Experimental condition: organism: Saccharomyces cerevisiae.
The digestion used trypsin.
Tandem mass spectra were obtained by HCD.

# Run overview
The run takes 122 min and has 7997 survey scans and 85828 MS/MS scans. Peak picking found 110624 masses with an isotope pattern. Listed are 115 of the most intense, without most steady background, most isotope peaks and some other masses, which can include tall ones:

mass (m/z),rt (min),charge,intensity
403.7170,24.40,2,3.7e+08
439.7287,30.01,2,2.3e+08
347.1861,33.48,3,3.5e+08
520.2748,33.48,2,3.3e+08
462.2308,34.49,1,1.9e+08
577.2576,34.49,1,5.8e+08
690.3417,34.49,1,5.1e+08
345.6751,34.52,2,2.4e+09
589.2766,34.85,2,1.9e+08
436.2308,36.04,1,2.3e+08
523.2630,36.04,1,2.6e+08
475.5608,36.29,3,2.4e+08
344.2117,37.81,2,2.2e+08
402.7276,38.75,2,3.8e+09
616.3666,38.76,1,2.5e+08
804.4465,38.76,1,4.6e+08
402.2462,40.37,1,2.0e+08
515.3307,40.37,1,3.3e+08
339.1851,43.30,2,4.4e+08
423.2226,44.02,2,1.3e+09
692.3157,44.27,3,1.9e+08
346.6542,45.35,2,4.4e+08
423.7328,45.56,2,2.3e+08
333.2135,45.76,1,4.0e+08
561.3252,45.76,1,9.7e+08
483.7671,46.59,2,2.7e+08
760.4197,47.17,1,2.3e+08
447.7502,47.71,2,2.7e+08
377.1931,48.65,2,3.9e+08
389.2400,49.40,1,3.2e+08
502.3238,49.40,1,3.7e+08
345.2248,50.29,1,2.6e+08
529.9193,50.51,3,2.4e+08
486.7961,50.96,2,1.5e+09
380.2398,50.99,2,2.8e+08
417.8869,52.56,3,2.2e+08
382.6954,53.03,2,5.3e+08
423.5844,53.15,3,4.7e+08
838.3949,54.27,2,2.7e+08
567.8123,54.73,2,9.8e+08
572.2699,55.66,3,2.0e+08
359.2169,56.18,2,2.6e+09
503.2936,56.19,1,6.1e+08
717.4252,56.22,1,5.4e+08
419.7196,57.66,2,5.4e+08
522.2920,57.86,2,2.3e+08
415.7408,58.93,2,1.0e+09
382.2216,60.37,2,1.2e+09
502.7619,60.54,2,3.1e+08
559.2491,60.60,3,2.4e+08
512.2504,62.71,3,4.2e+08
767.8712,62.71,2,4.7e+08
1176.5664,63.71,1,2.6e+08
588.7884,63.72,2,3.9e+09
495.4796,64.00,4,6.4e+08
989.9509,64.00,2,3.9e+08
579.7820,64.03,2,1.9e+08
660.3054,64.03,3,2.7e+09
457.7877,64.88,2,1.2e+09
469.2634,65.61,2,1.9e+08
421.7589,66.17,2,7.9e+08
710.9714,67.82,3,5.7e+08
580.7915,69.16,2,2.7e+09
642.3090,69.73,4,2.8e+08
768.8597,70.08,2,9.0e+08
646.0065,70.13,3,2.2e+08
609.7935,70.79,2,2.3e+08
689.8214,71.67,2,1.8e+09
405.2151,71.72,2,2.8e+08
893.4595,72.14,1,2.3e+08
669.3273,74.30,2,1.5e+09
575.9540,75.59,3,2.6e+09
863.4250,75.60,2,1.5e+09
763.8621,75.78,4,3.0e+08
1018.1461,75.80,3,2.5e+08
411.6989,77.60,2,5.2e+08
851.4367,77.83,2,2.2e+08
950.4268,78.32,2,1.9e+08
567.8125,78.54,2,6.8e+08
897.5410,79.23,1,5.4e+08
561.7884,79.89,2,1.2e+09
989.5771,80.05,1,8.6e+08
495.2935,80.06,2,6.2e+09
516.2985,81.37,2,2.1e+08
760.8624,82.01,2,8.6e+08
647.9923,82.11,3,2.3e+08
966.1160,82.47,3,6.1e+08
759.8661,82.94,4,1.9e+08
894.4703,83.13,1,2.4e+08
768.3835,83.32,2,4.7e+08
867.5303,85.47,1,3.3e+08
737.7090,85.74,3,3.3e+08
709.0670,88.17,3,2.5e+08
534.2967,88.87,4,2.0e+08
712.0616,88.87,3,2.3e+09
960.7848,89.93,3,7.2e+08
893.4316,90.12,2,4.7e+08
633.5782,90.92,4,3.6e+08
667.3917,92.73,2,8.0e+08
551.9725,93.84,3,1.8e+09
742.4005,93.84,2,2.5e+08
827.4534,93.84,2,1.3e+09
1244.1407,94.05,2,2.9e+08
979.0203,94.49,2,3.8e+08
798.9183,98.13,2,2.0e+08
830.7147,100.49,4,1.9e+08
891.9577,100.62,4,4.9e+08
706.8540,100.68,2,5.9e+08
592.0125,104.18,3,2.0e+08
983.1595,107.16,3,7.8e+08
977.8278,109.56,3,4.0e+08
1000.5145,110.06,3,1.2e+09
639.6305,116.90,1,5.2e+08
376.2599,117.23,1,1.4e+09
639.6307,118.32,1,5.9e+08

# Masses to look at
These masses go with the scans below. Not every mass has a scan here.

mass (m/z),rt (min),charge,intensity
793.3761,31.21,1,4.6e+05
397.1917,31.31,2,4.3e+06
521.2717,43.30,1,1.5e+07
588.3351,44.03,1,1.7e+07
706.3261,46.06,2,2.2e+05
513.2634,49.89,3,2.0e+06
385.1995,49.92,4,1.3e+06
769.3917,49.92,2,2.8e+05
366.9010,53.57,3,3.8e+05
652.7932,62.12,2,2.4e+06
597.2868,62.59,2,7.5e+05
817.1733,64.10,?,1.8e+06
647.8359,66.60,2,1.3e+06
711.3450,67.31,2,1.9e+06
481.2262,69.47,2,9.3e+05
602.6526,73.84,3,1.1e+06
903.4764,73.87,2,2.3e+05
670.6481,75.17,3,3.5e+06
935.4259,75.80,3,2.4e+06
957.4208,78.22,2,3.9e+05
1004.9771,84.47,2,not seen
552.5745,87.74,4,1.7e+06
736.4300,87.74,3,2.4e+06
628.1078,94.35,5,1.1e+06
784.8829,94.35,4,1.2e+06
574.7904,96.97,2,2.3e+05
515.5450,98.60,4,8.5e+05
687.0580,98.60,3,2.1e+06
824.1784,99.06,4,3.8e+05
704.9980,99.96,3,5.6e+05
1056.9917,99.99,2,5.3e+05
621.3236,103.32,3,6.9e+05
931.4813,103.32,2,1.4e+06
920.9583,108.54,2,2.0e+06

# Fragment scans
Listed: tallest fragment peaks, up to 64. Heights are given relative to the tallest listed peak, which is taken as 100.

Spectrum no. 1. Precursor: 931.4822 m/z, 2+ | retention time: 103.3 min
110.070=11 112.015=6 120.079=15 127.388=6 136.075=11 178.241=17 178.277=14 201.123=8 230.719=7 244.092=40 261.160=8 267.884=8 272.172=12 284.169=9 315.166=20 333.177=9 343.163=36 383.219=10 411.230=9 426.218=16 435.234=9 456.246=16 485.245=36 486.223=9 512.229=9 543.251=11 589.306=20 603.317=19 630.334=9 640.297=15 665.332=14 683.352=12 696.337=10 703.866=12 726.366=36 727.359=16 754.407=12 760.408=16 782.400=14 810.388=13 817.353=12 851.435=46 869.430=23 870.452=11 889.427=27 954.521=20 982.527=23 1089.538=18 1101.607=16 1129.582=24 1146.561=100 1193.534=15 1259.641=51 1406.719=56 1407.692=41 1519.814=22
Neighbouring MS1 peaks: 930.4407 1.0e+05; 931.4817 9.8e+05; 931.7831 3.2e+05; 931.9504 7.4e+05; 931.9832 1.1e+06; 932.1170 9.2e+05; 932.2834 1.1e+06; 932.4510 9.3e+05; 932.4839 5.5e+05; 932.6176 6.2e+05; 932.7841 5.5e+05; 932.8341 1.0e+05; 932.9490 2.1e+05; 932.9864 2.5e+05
Assigned peaks: 589.306 y6+; 726.366 y7+; 889.427 y8+; 1089.538 y10+; 1146.561 y11+; 1259.641 y12+; 630.334 y12++; 1406.719 y13+; 703.866 y13++; 1519.814 y14+; 760.408 y14++; 244.092 b3+; 343.163 b4+; 456.246 b5+; 603.317 b6+; 315.166 a4+; 201.123 int SL; 261.160 int LF; 110.070 imm(H); 120.079 imm(F); 136.075 imm(Y)
Hits:
  GDAVLFLGSLYHAASANR (0.99)

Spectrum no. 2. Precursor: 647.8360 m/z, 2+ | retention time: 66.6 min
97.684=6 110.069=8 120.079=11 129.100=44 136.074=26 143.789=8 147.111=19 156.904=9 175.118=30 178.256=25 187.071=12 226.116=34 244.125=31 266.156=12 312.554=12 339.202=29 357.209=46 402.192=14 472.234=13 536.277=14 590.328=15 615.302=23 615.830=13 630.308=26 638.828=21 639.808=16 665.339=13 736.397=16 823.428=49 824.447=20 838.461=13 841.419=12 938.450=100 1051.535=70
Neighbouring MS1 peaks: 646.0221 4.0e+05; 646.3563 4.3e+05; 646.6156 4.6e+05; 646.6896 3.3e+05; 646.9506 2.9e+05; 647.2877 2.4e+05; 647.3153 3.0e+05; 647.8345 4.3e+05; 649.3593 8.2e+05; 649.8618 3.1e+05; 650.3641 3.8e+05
Assigned peaks: 175.118 y1+; 736.397 y6+; 823.428 y7+; 938.450 y8+; 1051.535 y9+; 590.328 y10++; 244.125 b2+; 357.209 b3+; 472.234 b4+; 630.308 b6+; 226.116 b2-H2O+; 339.202 b3-H2O+; 824.447 b8-H2O+; 638.828 p-H2O++; 136.074 imm(Y)
Hits:
  DKLN(deam)SAIVYDR (0.99)

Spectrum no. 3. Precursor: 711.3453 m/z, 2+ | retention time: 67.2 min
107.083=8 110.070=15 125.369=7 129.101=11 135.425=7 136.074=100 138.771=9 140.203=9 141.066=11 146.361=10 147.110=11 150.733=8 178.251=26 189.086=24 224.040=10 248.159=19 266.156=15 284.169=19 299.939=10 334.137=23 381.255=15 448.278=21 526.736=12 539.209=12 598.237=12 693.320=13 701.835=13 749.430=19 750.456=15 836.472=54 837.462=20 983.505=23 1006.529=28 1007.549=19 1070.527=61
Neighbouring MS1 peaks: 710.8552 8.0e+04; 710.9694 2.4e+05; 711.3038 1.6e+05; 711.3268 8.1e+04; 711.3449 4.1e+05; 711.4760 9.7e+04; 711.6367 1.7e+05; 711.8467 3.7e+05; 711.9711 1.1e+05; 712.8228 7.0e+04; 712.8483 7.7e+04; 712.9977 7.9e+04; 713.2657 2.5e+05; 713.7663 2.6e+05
Assigned peaks: 147.110 y1+; 248.159 y2+; 448.278 y4+; 749.430 y7+; 836.472 y8+; 983.505 y9+; 1070.527 y10+; 189.086 b2+; 129.101 y1-H2O+; 1006.529 y10-CH4SO+; 334.137 b3-H2O+; 136.074 imm(Y)
Hits:
  STYSM(ox)SSTLSLTK (0.99)

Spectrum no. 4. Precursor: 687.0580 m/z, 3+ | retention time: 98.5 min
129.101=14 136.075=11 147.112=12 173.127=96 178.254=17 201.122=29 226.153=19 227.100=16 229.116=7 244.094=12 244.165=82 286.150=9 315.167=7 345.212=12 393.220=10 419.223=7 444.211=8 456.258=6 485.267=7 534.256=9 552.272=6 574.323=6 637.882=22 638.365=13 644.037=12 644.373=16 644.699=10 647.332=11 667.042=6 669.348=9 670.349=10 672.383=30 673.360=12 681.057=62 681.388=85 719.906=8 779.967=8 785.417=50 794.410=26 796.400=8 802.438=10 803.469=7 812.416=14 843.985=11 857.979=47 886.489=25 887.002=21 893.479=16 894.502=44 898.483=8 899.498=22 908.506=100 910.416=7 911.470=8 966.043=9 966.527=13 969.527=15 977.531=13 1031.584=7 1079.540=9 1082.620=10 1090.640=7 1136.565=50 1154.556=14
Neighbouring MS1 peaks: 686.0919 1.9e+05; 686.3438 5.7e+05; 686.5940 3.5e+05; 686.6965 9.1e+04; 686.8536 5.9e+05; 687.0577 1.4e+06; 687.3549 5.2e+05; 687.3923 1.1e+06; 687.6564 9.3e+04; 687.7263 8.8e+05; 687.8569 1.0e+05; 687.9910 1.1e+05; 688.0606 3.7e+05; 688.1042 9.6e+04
Assigned peaks: 147.112 y1+; 244.165 y2+; 345.212 y3+; 977.531 y7+; 1090.640 y8+; 637.882 y10++; 286.150 b2+; 456.258 b4+; 785.417 b7+; 898.483 b8+; 969.527 b9+; 485.267 b9++; 1082.620 b10+; 857.979 b14++; 908.506 b15++; 129.101 y1-H2O+; 226.153 y2-H2O+; 229.116 y4-NH3++; 899.498 b15-H2O++; 681.057 p-H2O+++; 681.388 p-NH3+++
Hits:
  ERGITIDIALWK(me3)FETPK (0.85)

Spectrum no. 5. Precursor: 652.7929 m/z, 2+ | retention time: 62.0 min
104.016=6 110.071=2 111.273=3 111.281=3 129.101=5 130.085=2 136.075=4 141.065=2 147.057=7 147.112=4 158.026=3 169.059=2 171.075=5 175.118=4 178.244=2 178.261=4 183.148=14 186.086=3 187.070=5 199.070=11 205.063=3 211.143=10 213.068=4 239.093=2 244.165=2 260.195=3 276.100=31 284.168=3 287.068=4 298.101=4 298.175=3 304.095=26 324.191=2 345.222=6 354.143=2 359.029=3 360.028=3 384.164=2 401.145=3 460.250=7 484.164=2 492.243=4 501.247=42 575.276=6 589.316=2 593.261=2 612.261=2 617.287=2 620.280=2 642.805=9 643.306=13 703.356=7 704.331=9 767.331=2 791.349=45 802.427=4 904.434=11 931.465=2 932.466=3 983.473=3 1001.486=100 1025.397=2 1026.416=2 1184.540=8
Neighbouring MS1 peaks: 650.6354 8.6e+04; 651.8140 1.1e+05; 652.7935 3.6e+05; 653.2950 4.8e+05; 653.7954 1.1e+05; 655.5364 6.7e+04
Assigned peaks: 175.118 y1+; 345.222 y3+; 460.250 y4+; 575.276 y5+; 791.349 y7+; 904.434 y8+; 1001.486 y9+; 501.247 y9++; 304.095 b2+; 401.145 b3+; 983.473 y9-H2O+; 492.243 y9-H2O++; 147.057 a1+; 276.100 a2+; 183.148 int PL-CO; 211.143 int PL; 298.175 int PLS
Hits:
  C[+71.0371]EPLSEDDVAR (0.90)

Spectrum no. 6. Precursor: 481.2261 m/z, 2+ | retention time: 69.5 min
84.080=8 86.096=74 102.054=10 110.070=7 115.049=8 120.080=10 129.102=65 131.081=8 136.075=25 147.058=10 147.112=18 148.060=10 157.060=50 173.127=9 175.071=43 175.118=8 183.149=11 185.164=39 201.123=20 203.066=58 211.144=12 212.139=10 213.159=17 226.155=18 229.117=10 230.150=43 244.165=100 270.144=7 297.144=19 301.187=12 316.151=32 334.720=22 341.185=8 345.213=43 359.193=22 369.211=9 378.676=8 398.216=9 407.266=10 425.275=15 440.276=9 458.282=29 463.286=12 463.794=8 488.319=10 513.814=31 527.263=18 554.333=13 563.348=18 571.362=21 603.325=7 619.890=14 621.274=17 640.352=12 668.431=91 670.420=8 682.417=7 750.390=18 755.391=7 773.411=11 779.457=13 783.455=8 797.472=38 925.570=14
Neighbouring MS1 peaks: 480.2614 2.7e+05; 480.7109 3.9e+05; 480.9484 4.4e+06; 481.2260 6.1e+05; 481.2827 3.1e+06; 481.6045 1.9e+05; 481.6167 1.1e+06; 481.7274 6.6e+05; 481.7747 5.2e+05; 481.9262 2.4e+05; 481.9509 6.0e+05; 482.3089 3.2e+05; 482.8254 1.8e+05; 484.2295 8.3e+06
Assigned peaks: 148.060 y1+; 398.216 b3+; 527.263 b4+; 640.352 b5+; 86.096 imm(L/I); 102.054 imm(E); 110.070 imm(H); 120.080 imm(F)
Hits:
  FIHELC[+71.0371]E (0.90)

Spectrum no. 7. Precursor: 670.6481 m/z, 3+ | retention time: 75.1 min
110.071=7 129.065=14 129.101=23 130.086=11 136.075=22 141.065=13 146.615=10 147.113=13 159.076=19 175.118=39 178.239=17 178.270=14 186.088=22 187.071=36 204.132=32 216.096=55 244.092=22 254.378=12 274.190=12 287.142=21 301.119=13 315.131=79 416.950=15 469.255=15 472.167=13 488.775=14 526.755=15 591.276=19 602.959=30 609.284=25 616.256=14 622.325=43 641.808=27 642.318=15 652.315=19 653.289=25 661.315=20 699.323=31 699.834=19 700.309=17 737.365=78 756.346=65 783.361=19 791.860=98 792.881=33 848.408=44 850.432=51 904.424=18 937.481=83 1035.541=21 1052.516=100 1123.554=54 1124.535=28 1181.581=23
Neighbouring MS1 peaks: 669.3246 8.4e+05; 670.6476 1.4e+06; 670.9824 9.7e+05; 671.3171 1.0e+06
Assigned peaks: 147.113 y1+; 204.132 y2+; 609.284 y5+; 937.481 y8+; 469.255 y8++; 1052.516 y9+; 1181.581 y10+; 591.276 y10++; 641.808 y11++; 699.323 y12++; 756.346 y13++; 791.860 y14++; 848.408 y15++; 187.071 b2+; 315.131 b3+; 129.101 y1-H2O+; 130.086 y1-NH3+; 783.361 y14-NH3++; 159.076 a2+; 186.088 int AN; 216.096 int DQ-CO; 244.092 int DQ
Hits:
  ADQLANDTEN(deam)SLKEFEGK (0.65)
  ADQLANDTEN(deam)SIKEFEGK (0.30)
Leucine and isoleucine cannot be told apart here.

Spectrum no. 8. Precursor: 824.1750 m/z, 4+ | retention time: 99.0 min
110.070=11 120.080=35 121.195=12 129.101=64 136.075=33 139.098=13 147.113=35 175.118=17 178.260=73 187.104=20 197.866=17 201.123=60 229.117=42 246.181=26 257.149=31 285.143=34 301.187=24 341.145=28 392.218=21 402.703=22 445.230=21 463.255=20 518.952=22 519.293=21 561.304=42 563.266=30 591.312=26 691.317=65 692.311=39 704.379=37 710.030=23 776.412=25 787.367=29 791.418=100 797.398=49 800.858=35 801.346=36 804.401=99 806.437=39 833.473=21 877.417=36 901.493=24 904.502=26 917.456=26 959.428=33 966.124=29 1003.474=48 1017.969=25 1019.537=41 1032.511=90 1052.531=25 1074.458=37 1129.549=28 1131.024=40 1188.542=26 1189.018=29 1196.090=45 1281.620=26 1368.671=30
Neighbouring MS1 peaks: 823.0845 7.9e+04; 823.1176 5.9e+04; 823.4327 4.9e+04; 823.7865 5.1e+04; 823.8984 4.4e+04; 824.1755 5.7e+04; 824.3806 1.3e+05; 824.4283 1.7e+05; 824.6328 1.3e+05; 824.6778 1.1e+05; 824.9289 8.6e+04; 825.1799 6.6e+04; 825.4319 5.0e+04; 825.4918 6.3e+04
Assigned peaks: 147.113 y1+; 392.218 y4+; 463.255 y5+; 591.312 y6+; 791.418 y8+; 904.502 y9+; 1019.537 y10+; 1281.620 y12+; 1368.671 y13+; 1129.549 y21++; 229.117 b2+; 561.304 b15+++; 710.030 b19+++; 797.398 b21+++; 129.101 y1-H2O+; 201.123 a2+; 341.145 int PEN; 110.070 imm(H); 120.080 imm(F)
Hits:
  DLKPENILLHQSGHVMLSDFDLSIQATGSK (0.90)

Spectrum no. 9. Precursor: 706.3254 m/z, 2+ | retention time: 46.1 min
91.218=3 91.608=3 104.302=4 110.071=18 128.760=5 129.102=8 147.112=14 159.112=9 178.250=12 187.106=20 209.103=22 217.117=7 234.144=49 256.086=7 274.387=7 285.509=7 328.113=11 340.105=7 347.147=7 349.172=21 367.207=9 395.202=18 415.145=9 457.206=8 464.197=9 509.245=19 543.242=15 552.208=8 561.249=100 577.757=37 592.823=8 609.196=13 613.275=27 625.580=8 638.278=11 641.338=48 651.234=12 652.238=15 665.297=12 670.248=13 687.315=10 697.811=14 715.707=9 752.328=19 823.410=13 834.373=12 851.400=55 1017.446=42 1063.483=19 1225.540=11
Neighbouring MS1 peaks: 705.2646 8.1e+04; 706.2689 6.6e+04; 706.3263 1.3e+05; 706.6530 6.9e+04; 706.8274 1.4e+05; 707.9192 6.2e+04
Assigned peaks: 147.112 y1+; 234.144 y2+; 349.172 y3+; 464.197 y4+; 561.249 y5+; 1017.446 y9+; 577.757 y10++; 1225.540 y11+; 613.275 y11++; 187.106 b2+; 395.202 b4+; 509.245 b5+; 638.278 b6+; 752.328 b7+; 851.400 b8+; 1063.483 b10+; 129.102 y1-H2O+; 217.117 y2-NH3+; 543.242 y5-H2O+; 834.373 b8-NH3+; 159.112 a2+; 367.207 a4+; 697.811 p-NH3++; 209.103 int AH; 328.113 int PDD; 415.145 int PDDS; 457.206 int NENV; 110.071 imm(H)
Hits:
  SVAHNENVPDDSK (0.99)

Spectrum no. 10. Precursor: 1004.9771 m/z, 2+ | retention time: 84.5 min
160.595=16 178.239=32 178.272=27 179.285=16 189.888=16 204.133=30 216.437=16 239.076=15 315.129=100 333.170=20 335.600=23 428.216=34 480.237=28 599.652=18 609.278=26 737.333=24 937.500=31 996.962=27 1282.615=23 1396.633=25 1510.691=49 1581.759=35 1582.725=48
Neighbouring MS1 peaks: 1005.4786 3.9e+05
Assigned peaks: 204.133 y2+; 480.237 y4+; 609.278 y5+; 937.500 y8+; 1396.633 y12+; 1510.691 y13+; 1581.759 y14+; 315.129 b3+; 428.216 b4+
Hits:
  ADQLANDTENSLKEFEGK (0.70)
  ADQLANDTENSIKEFEGK (0.15)
Leucine and isoleucine cannot be told apart here.

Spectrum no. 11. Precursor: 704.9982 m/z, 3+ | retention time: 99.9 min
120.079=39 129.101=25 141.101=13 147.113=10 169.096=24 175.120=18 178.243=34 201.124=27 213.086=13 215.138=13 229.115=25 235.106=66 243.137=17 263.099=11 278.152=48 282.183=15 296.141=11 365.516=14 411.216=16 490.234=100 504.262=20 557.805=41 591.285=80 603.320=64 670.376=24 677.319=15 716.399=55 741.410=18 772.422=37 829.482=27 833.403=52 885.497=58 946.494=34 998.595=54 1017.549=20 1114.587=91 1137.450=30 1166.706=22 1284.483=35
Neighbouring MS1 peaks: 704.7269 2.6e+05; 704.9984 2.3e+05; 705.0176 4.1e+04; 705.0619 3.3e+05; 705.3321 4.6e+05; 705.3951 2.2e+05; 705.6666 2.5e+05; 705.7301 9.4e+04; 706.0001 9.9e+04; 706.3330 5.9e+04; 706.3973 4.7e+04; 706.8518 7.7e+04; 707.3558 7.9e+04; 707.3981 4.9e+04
Assigned peaks: 147.113 y1+; 278.152 y2+; 490.234 y4+; 603.320 y5+; 716.399 y6+; 829.482 y7+; 263.099 b2+; 1137.450 b10+; 1284.483 b11+; 129.101 y1-H2O+; 235.106 a2+; 120.079 imm(F)
Hits:
  DFSEENKDDGFLILPDMK (0.90)

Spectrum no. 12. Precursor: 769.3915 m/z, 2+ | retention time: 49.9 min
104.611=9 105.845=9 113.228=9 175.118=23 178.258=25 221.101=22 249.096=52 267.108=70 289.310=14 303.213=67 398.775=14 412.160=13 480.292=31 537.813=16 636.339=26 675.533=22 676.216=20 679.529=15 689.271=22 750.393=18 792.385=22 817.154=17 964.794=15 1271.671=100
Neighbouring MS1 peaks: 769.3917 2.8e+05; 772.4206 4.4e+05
Assigned peaks: 480.292 y4+; 1271.671 y11+; 636.339 y11++; 267.108 b2+; 249.096 b2-H2O+
Hits:
  EHPEIESVHPHVK (0.60)

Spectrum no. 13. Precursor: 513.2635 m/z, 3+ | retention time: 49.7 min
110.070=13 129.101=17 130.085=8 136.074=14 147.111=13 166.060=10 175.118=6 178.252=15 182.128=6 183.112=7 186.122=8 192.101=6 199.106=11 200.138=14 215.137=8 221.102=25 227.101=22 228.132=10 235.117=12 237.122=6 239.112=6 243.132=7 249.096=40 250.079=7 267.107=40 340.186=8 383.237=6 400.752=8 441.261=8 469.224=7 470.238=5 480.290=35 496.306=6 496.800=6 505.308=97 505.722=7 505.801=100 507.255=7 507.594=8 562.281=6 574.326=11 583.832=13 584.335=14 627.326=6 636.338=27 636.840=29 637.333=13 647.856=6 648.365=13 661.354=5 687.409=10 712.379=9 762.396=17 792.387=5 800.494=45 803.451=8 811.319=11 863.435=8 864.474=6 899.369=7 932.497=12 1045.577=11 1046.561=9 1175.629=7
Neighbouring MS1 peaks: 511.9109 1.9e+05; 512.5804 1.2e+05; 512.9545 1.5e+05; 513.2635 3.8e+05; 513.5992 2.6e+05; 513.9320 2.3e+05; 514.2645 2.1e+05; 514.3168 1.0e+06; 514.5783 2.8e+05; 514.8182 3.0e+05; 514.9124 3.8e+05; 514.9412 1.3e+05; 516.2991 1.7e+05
Assigned peaks: 147.111 y1+; 383.237 y3+; 480.290 y4+; 803.451 y7+; 932.497 y8+; 1045.577 y9+; 636.338 y11++; 267.107 b2+; 129.101 y1-H2O+; 130.085 y1-NH3+; 627.326 y11-H2O++; 249.096 b2-H2O+; 239.112 a2+; 507.255 p-H2O+++; 507.594 p-NH3+++; 340.186 int PEI; 469.224 int PEIE; 110.070 imm(H); 636.840 y11++ M+1
Hits:
  EHPEIESVHPHVK (0.99)

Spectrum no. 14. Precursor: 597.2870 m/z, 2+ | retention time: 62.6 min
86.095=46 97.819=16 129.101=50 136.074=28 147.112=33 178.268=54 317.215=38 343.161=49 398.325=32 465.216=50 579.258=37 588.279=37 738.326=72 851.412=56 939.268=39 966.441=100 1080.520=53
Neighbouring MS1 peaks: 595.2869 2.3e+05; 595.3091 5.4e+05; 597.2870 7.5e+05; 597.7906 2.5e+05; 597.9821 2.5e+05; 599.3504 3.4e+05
Assigned peaks: 147.112 y1+; 465.216 y4+; 738.326 y6+; 851.412 y7+; 966.441 y8+; 343.161 b3+; 129.101 y1-H2O+; 588.279 p-H2O++; 86.095 imm(L/I)
Hits:
  INDLC[+71.0371]VC[+71.0371]GSK (0.90)

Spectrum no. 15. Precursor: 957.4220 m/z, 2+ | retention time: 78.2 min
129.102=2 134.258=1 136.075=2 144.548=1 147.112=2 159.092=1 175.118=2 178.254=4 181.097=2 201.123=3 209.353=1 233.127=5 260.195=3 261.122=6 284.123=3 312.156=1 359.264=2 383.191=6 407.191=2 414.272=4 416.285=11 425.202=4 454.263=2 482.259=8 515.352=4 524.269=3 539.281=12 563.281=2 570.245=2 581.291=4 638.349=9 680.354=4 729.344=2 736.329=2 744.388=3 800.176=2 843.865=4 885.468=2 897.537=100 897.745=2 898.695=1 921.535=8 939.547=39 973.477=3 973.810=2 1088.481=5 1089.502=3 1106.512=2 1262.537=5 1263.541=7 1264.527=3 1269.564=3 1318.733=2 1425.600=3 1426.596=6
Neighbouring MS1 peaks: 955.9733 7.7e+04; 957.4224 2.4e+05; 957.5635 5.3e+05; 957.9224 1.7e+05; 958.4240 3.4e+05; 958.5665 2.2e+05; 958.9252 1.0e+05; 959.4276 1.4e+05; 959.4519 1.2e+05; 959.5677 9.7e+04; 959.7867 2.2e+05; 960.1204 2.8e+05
Assigned peaks: 175.118 y1+; 744.388 y6+; 973.477 y8+; 1088.481 y9+; 1262.537 y10+; 1425.600 y11+; 201.123 a2+; 136.075 imm(Y); 1263.541 y10+ M+1
Hits:
  EVPYYC[+71.0371]DNDDNNIIR (0.75)

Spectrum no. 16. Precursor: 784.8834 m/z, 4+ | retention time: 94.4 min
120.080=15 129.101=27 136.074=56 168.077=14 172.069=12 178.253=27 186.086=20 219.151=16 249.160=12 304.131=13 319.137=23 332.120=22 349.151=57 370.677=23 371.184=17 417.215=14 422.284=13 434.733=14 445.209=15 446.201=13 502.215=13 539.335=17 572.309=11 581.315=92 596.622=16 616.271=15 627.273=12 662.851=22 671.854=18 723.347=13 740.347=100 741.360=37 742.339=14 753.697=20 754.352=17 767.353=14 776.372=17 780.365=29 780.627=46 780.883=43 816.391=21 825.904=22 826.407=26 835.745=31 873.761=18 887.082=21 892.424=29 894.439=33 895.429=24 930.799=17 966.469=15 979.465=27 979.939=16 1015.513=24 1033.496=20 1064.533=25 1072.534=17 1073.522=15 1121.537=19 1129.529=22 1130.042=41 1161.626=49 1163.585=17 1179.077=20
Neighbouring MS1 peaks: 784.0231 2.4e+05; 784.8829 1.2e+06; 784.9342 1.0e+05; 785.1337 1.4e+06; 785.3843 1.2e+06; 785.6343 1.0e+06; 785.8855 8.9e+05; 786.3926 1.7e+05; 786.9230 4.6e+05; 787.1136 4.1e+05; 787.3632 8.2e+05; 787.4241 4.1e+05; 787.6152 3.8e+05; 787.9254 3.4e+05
Assigned peaks: 740.347 y6+; 370.677 y6++; 434.733 y7++; 1161.626 y10+; 581.315 y10++; 662.851 y11++; 825.904 y13++; 894.439 y14++; 596.622 y14+++; 1015.513 y16++; 1072.534 y17++; 1129.529 y18++; 1179.077 y19++; 892.424 y22+++; 186.086 b2+; 349.151 b3+; 780.365 b7+; 129.101 y1-H2O+; 168.077 b2-H2O+; 332.120 b3-NH3+; 445.209 b4-NH3+; 616.271 b6-NH3+; 816.391 b14-H2O++; 979.465 b16-H2O++; 979.939 b16-NH3++; 780.627 p-NH3++++; 319.137 int GNF; 120.080 imm(F); 136.074 imm(Y); 780.883 p-NH3++++ M+1; 826.407 y13++ M+1
Hits:
  QGYLGNFVNNEIHYYYPPVKPQGC[+71.0371]HK (0.90)

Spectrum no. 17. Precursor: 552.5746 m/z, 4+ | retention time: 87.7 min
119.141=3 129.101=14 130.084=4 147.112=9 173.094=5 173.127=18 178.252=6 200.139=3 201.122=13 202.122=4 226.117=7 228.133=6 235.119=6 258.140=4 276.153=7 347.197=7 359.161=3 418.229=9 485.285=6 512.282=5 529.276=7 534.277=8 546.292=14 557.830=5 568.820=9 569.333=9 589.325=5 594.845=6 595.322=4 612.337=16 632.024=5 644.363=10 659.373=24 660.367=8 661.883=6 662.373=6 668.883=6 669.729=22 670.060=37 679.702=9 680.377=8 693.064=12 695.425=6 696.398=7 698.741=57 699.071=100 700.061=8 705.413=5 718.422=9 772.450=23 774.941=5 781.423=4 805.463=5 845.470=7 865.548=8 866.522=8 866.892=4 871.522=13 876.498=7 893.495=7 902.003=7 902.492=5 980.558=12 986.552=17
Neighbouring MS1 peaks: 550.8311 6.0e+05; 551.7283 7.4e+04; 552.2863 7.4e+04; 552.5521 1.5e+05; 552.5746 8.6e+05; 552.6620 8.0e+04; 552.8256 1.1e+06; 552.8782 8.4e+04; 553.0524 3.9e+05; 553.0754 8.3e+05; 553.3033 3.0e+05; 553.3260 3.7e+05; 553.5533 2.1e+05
Assigned peaks: 147.112 y1+; 276.153 y2+; 347.197 y3+; 418.229 y4+; 546.292 y5+; 659.373 y6+; 772.450 y7+; 871.522 y8+; 986.552 y9+; 557.830 y10++; 805.463 y15++; 632.024 y17+++; 669.729 y18+++; 698.741 y19+++; 201.122 b2+; 695.425 b6+; 668.883 b12++; 718.422 b13++; 129.101 y1-H2O+; 130.084 y1-NH3+; 258.140 y2-H2O+; 660.367 b12-NH3++; 173.127 a2+; 485.285 int SLQR; 670.060 y18+++ M+1; 699.071 y19+++ M+1
Hits:
  ISLQRPLGLDKDVLLQAAEK (0.98)

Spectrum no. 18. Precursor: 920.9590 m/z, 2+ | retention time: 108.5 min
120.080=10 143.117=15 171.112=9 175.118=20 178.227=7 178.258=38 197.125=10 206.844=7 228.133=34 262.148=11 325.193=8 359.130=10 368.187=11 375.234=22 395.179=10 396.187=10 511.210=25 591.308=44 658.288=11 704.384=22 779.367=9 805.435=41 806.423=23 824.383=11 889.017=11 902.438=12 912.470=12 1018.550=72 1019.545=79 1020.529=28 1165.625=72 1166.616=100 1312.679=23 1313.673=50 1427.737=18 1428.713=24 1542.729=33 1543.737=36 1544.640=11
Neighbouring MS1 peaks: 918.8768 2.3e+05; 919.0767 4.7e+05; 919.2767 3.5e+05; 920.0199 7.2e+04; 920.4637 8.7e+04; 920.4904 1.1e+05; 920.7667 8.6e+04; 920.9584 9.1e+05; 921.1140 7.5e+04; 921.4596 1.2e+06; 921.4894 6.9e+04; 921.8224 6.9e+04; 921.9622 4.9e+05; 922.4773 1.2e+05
Assigned peaks: 175.118 y1+; 262.148 y2+; 375.234 y3+; 591.308 y5+; 704.384 y6+; 805.435 y7+; 1018.550 y9+; 1165.625 y10+; 1312.679 y11+; 1427.737 y12+; 1542.729 y13+; 171.112 b2+; 228.133 b3+; 902.438 y8-NH3+; 396.187 b5-H2O+; 511.210 b6-H2O+; 658.288 b7-H2O+; 143.117 a2+; 120.080 imm(F); 1019.545 y9+ M+1; 1543.737 y13+ M+1
Hits:
  GLGAN(deam)DFFVNTISELSR (0.55)
  GLGANDFFVN(deam)TISELSR (0.30)
These differ only in where the modification sits.

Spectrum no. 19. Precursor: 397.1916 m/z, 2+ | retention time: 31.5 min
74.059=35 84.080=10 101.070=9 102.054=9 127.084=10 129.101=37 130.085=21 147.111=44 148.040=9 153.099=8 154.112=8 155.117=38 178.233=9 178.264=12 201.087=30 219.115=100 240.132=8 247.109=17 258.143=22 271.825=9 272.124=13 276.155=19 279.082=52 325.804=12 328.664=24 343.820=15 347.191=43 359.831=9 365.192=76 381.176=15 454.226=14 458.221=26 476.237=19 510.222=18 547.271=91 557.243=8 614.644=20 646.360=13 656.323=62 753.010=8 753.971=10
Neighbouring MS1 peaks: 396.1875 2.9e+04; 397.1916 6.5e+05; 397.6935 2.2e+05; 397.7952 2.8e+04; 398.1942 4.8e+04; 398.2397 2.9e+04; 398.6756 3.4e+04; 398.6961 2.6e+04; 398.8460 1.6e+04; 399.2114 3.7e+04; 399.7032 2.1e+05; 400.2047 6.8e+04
Assigned peaks: 147.111 y1+; 276.155 y2+; 347.191 y3+; 476.237 y4+; 547.271 y5+; 247.109 b2+; 129.101 y1-H2O+; 130.085 y1-NH3+; 258.143 y2-H2O+; 458.221 y4-H2O+; 454.226 b5-CH4SO+; 219.115 a2+; 365.192 p-CH4SO++; 272.124 int AEA; 84.080 imm(K-NH3); 102.054 imm(E)
Hits:
  M(ox)VAEAEK (0.99)

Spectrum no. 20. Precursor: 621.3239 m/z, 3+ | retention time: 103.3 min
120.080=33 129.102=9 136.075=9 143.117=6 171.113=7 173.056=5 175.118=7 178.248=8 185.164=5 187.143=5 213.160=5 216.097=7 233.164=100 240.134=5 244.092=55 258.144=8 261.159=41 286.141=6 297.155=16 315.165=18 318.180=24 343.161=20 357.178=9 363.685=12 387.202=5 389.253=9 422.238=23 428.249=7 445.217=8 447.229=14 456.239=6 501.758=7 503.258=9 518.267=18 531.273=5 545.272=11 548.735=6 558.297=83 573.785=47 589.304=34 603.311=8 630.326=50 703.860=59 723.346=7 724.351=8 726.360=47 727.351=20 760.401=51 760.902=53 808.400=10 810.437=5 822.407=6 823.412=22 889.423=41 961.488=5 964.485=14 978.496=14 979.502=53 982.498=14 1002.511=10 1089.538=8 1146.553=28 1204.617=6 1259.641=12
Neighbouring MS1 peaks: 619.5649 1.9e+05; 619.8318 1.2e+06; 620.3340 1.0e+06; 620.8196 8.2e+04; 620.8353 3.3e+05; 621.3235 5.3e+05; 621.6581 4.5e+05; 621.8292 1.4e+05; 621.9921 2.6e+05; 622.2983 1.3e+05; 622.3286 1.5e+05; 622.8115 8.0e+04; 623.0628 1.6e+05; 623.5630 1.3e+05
The same neutral mass as scan 1, in a different charge state and at about the same time. Shared peaks include scan 1's y7+, y8+, y10+, y11+, y12+, y12++, y13++ and y14++.
Assigned peaks: 175.118 y1+; 447.229 y4+; 518.267 y5+; 589.304 y6+; 726.360 y7+; 363.685 y7++; 889.423 y8+; 445.217 y8++; 1002.511 y9+; 501.758 y9++; 1089.538 y10+; 545.272 y10++; 1146.553 y11+; 573.785 y11++; 1259.641 y12+; 630.326 y12++; 703.860 y13++; 760.401 y14++; 173.056 b2+; 244.092 b3+; 343.161 b4+; 456.239 b5+; 603.311 b6+; 216.097 a3+; 315.165 a4+; 428.249 a5+; 143.117 int AV-CO; 171.113 int AV; 185.164 int VL-CO; 213.160 int VL; 233.164 int LF-CO; 240.134 int LGS-H2O; 258.144 int LGS; 261.159 int LF; 318.180 int FLG; 120.080 imm(F); 136.075 imm(Y); 760.902 y14++ M+1
Hits:
  GDAVLFLGSLYHAASANR (0.99)

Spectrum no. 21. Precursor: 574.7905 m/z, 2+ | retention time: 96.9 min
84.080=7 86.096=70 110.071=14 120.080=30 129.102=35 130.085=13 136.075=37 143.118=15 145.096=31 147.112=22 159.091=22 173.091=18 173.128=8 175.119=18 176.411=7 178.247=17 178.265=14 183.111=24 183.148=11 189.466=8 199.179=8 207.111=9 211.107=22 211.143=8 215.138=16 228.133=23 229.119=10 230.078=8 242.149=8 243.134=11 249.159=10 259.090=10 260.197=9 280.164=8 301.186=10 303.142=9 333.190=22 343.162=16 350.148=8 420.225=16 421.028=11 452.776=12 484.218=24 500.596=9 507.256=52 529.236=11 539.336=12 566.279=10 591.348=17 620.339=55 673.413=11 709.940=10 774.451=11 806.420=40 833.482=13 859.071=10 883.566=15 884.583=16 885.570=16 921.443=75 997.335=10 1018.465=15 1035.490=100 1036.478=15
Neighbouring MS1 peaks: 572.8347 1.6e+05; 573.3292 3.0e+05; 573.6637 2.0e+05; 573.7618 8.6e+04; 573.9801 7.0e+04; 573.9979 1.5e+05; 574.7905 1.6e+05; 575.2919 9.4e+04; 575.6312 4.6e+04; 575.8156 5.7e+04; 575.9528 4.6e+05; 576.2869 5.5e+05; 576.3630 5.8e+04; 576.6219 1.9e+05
Assigned peaks: 147.112 y1+; 333.190 y2+; 420.225 y3+; 507.256 y4+; 620.339 y5+; 806.420 y6+; 921.443 y7+; 1035.490 y8+; 228.133 b2+; 343.162 b3+; 529.236 b4+; 129.102 y1-H2O+; 130.085 y1-NH3+; 1018.465 y8-NH3+; 211.107 b2-NH3+; 566.279 p-NH3++; 230.078 int ND; 84.080 imm(K-NH3); 86.096 imm(L/I); 159.091 imm(W)
Hits:
  INDWLSSWK (0.99)

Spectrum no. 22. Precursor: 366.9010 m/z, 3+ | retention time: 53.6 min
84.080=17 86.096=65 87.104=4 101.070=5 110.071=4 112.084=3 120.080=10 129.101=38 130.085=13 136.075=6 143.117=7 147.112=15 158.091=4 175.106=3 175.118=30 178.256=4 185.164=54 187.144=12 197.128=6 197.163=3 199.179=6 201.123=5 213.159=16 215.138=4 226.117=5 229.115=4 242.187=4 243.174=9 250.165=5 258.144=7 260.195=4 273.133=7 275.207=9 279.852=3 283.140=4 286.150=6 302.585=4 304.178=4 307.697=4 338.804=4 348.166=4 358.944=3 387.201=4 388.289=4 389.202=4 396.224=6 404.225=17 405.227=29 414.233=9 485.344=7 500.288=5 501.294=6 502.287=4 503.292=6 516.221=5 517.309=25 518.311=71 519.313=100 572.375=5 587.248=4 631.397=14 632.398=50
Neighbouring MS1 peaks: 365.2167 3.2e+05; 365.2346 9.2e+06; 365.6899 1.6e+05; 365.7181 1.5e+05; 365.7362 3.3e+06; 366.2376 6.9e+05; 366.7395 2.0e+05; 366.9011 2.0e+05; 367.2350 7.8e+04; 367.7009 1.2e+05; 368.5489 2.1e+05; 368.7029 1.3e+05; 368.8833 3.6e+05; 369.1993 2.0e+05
Assigned peaks: 147.112 y1+; 275.207 y2+; 388.289 y3+; 485.344 y4+; 243.174 y4++; 572.375 y5+; 414.233 b4+; 129.101 y1-H2O+; 130.085 y1-NH3+; 283.140 b3-H2O+; 396.224 b4-H2O+; 84.080 imm(K-NH3); 86.096 imm(L/I)
Hits:
  GDKLISPLKK (0.99)

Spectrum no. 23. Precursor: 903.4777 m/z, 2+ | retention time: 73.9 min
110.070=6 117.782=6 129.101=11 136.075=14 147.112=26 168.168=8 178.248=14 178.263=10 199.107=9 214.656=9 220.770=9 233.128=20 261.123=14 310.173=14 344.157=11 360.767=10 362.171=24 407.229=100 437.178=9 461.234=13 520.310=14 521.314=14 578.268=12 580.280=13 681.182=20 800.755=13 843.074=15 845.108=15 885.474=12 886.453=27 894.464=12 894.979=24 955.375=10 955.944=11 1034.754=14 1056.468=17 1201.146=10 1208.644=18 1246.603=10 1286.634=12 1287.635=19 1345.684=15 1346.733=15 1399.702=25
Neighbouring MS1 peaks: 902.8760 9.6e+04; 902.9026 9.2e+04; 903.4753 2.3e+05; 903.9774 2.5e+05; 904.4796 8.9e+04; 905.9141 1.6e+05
Assigned peaks: 147.112 y1+; 310.173 y2+; 407.229 y3+; 520.310 y4+; 1208.644 y11+; 1345.684 y12+; 199.107 b2+; 362.171 b3+; 461.234 b4+; 1286.634 b12+; 1399.702 b13+; 129.101 y1-H2O+; 344.157 b3-H2O+; 580.280 b5-H2O+; 1056.468 b10-H2O+; 578.268 b11-H2O++; 894.464 p-H2O++; 233.128 int PY-CO; 261.123 int PY; 110.070 imm(H); 136.075 imm(Y)
Hits:
  TPYVHSNSTSVILPYK (0.99)

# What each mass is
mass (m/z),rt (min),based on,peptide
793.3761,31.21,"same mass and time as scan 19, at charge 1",M(ox)VAEAEK
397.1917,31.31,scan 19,M(ox)VAEAEK
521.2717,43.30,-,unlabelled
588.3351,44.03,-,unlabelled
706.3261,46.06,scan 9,SVAHNENVPDDSK
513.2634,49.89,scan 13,EHPEIESVHPHVK
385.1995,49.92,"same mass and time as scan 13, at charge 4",EHPEIESVHPHVK
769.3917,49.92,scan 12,EHPEIESVHPHVK (uncertain)
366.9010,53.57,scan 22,GDKLISPLKK
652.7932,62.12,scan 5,C[+71.0371]EPLSEDDVAR
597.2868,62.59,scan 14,INDLC[+71.0371]VC[+71.0371]GSK
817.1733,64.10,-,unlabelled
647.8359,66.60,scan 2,DKLN(deam)SAIVYDR
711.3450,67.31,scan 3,STYSM(ox)SSTLSLTK
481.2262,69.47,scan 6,FIHELC[+71.0371]E
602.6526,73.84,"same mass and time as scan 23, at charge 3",TPYVHSNSTSVILPYK
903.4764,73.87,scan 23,TPYVHSNSTSVILPYK
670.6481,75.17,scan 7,ADQLANDTEN(deam)SLKEFEGK (I or L uncertain)
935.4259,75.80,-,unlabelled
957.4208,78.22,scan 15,EVPYYC[+71.0371]DNDDNNIIR (uncertain)
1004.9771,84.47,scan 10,ADQLANDTENSLKEFEGK (I or L uncertain)
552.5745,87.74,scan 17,ISLQRPLGLDKDVLLQAAEK
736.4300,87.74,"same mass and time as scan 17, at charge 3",ISLQRPLGLDKDVLLQAAEK
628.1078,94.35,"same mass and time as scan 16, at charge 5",QGYLGNFVNNEIHYYYPPVKPQGC[+71.0371]HK
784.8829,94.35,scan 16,QGYLGNFVNNEIHYYYPPVKPQGC[+71.0371]HK
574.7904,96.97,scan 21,INDWLSSWK
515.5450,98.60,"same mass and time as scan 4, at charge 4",ERGITIDIALWK(me3)FETPK
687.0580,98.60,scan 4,ERGITIDIALWK(me3)FETPK
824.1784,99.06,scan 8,DLKPENILLHQSGHVMLSDFDLSIQATGSK
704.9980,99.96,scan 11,DFSEENKDDGFLILPDMK
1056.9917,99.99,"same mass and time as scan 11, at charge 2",DFSEENKDDGFLILPDMK
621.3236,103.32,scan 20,GDAVLFLGSLYHAASANR
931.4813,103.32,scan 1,GDAVLFLGSLYHAASANR
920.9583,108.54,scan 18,GLGAN(deam)DFFVNTISELSR (site uncertain)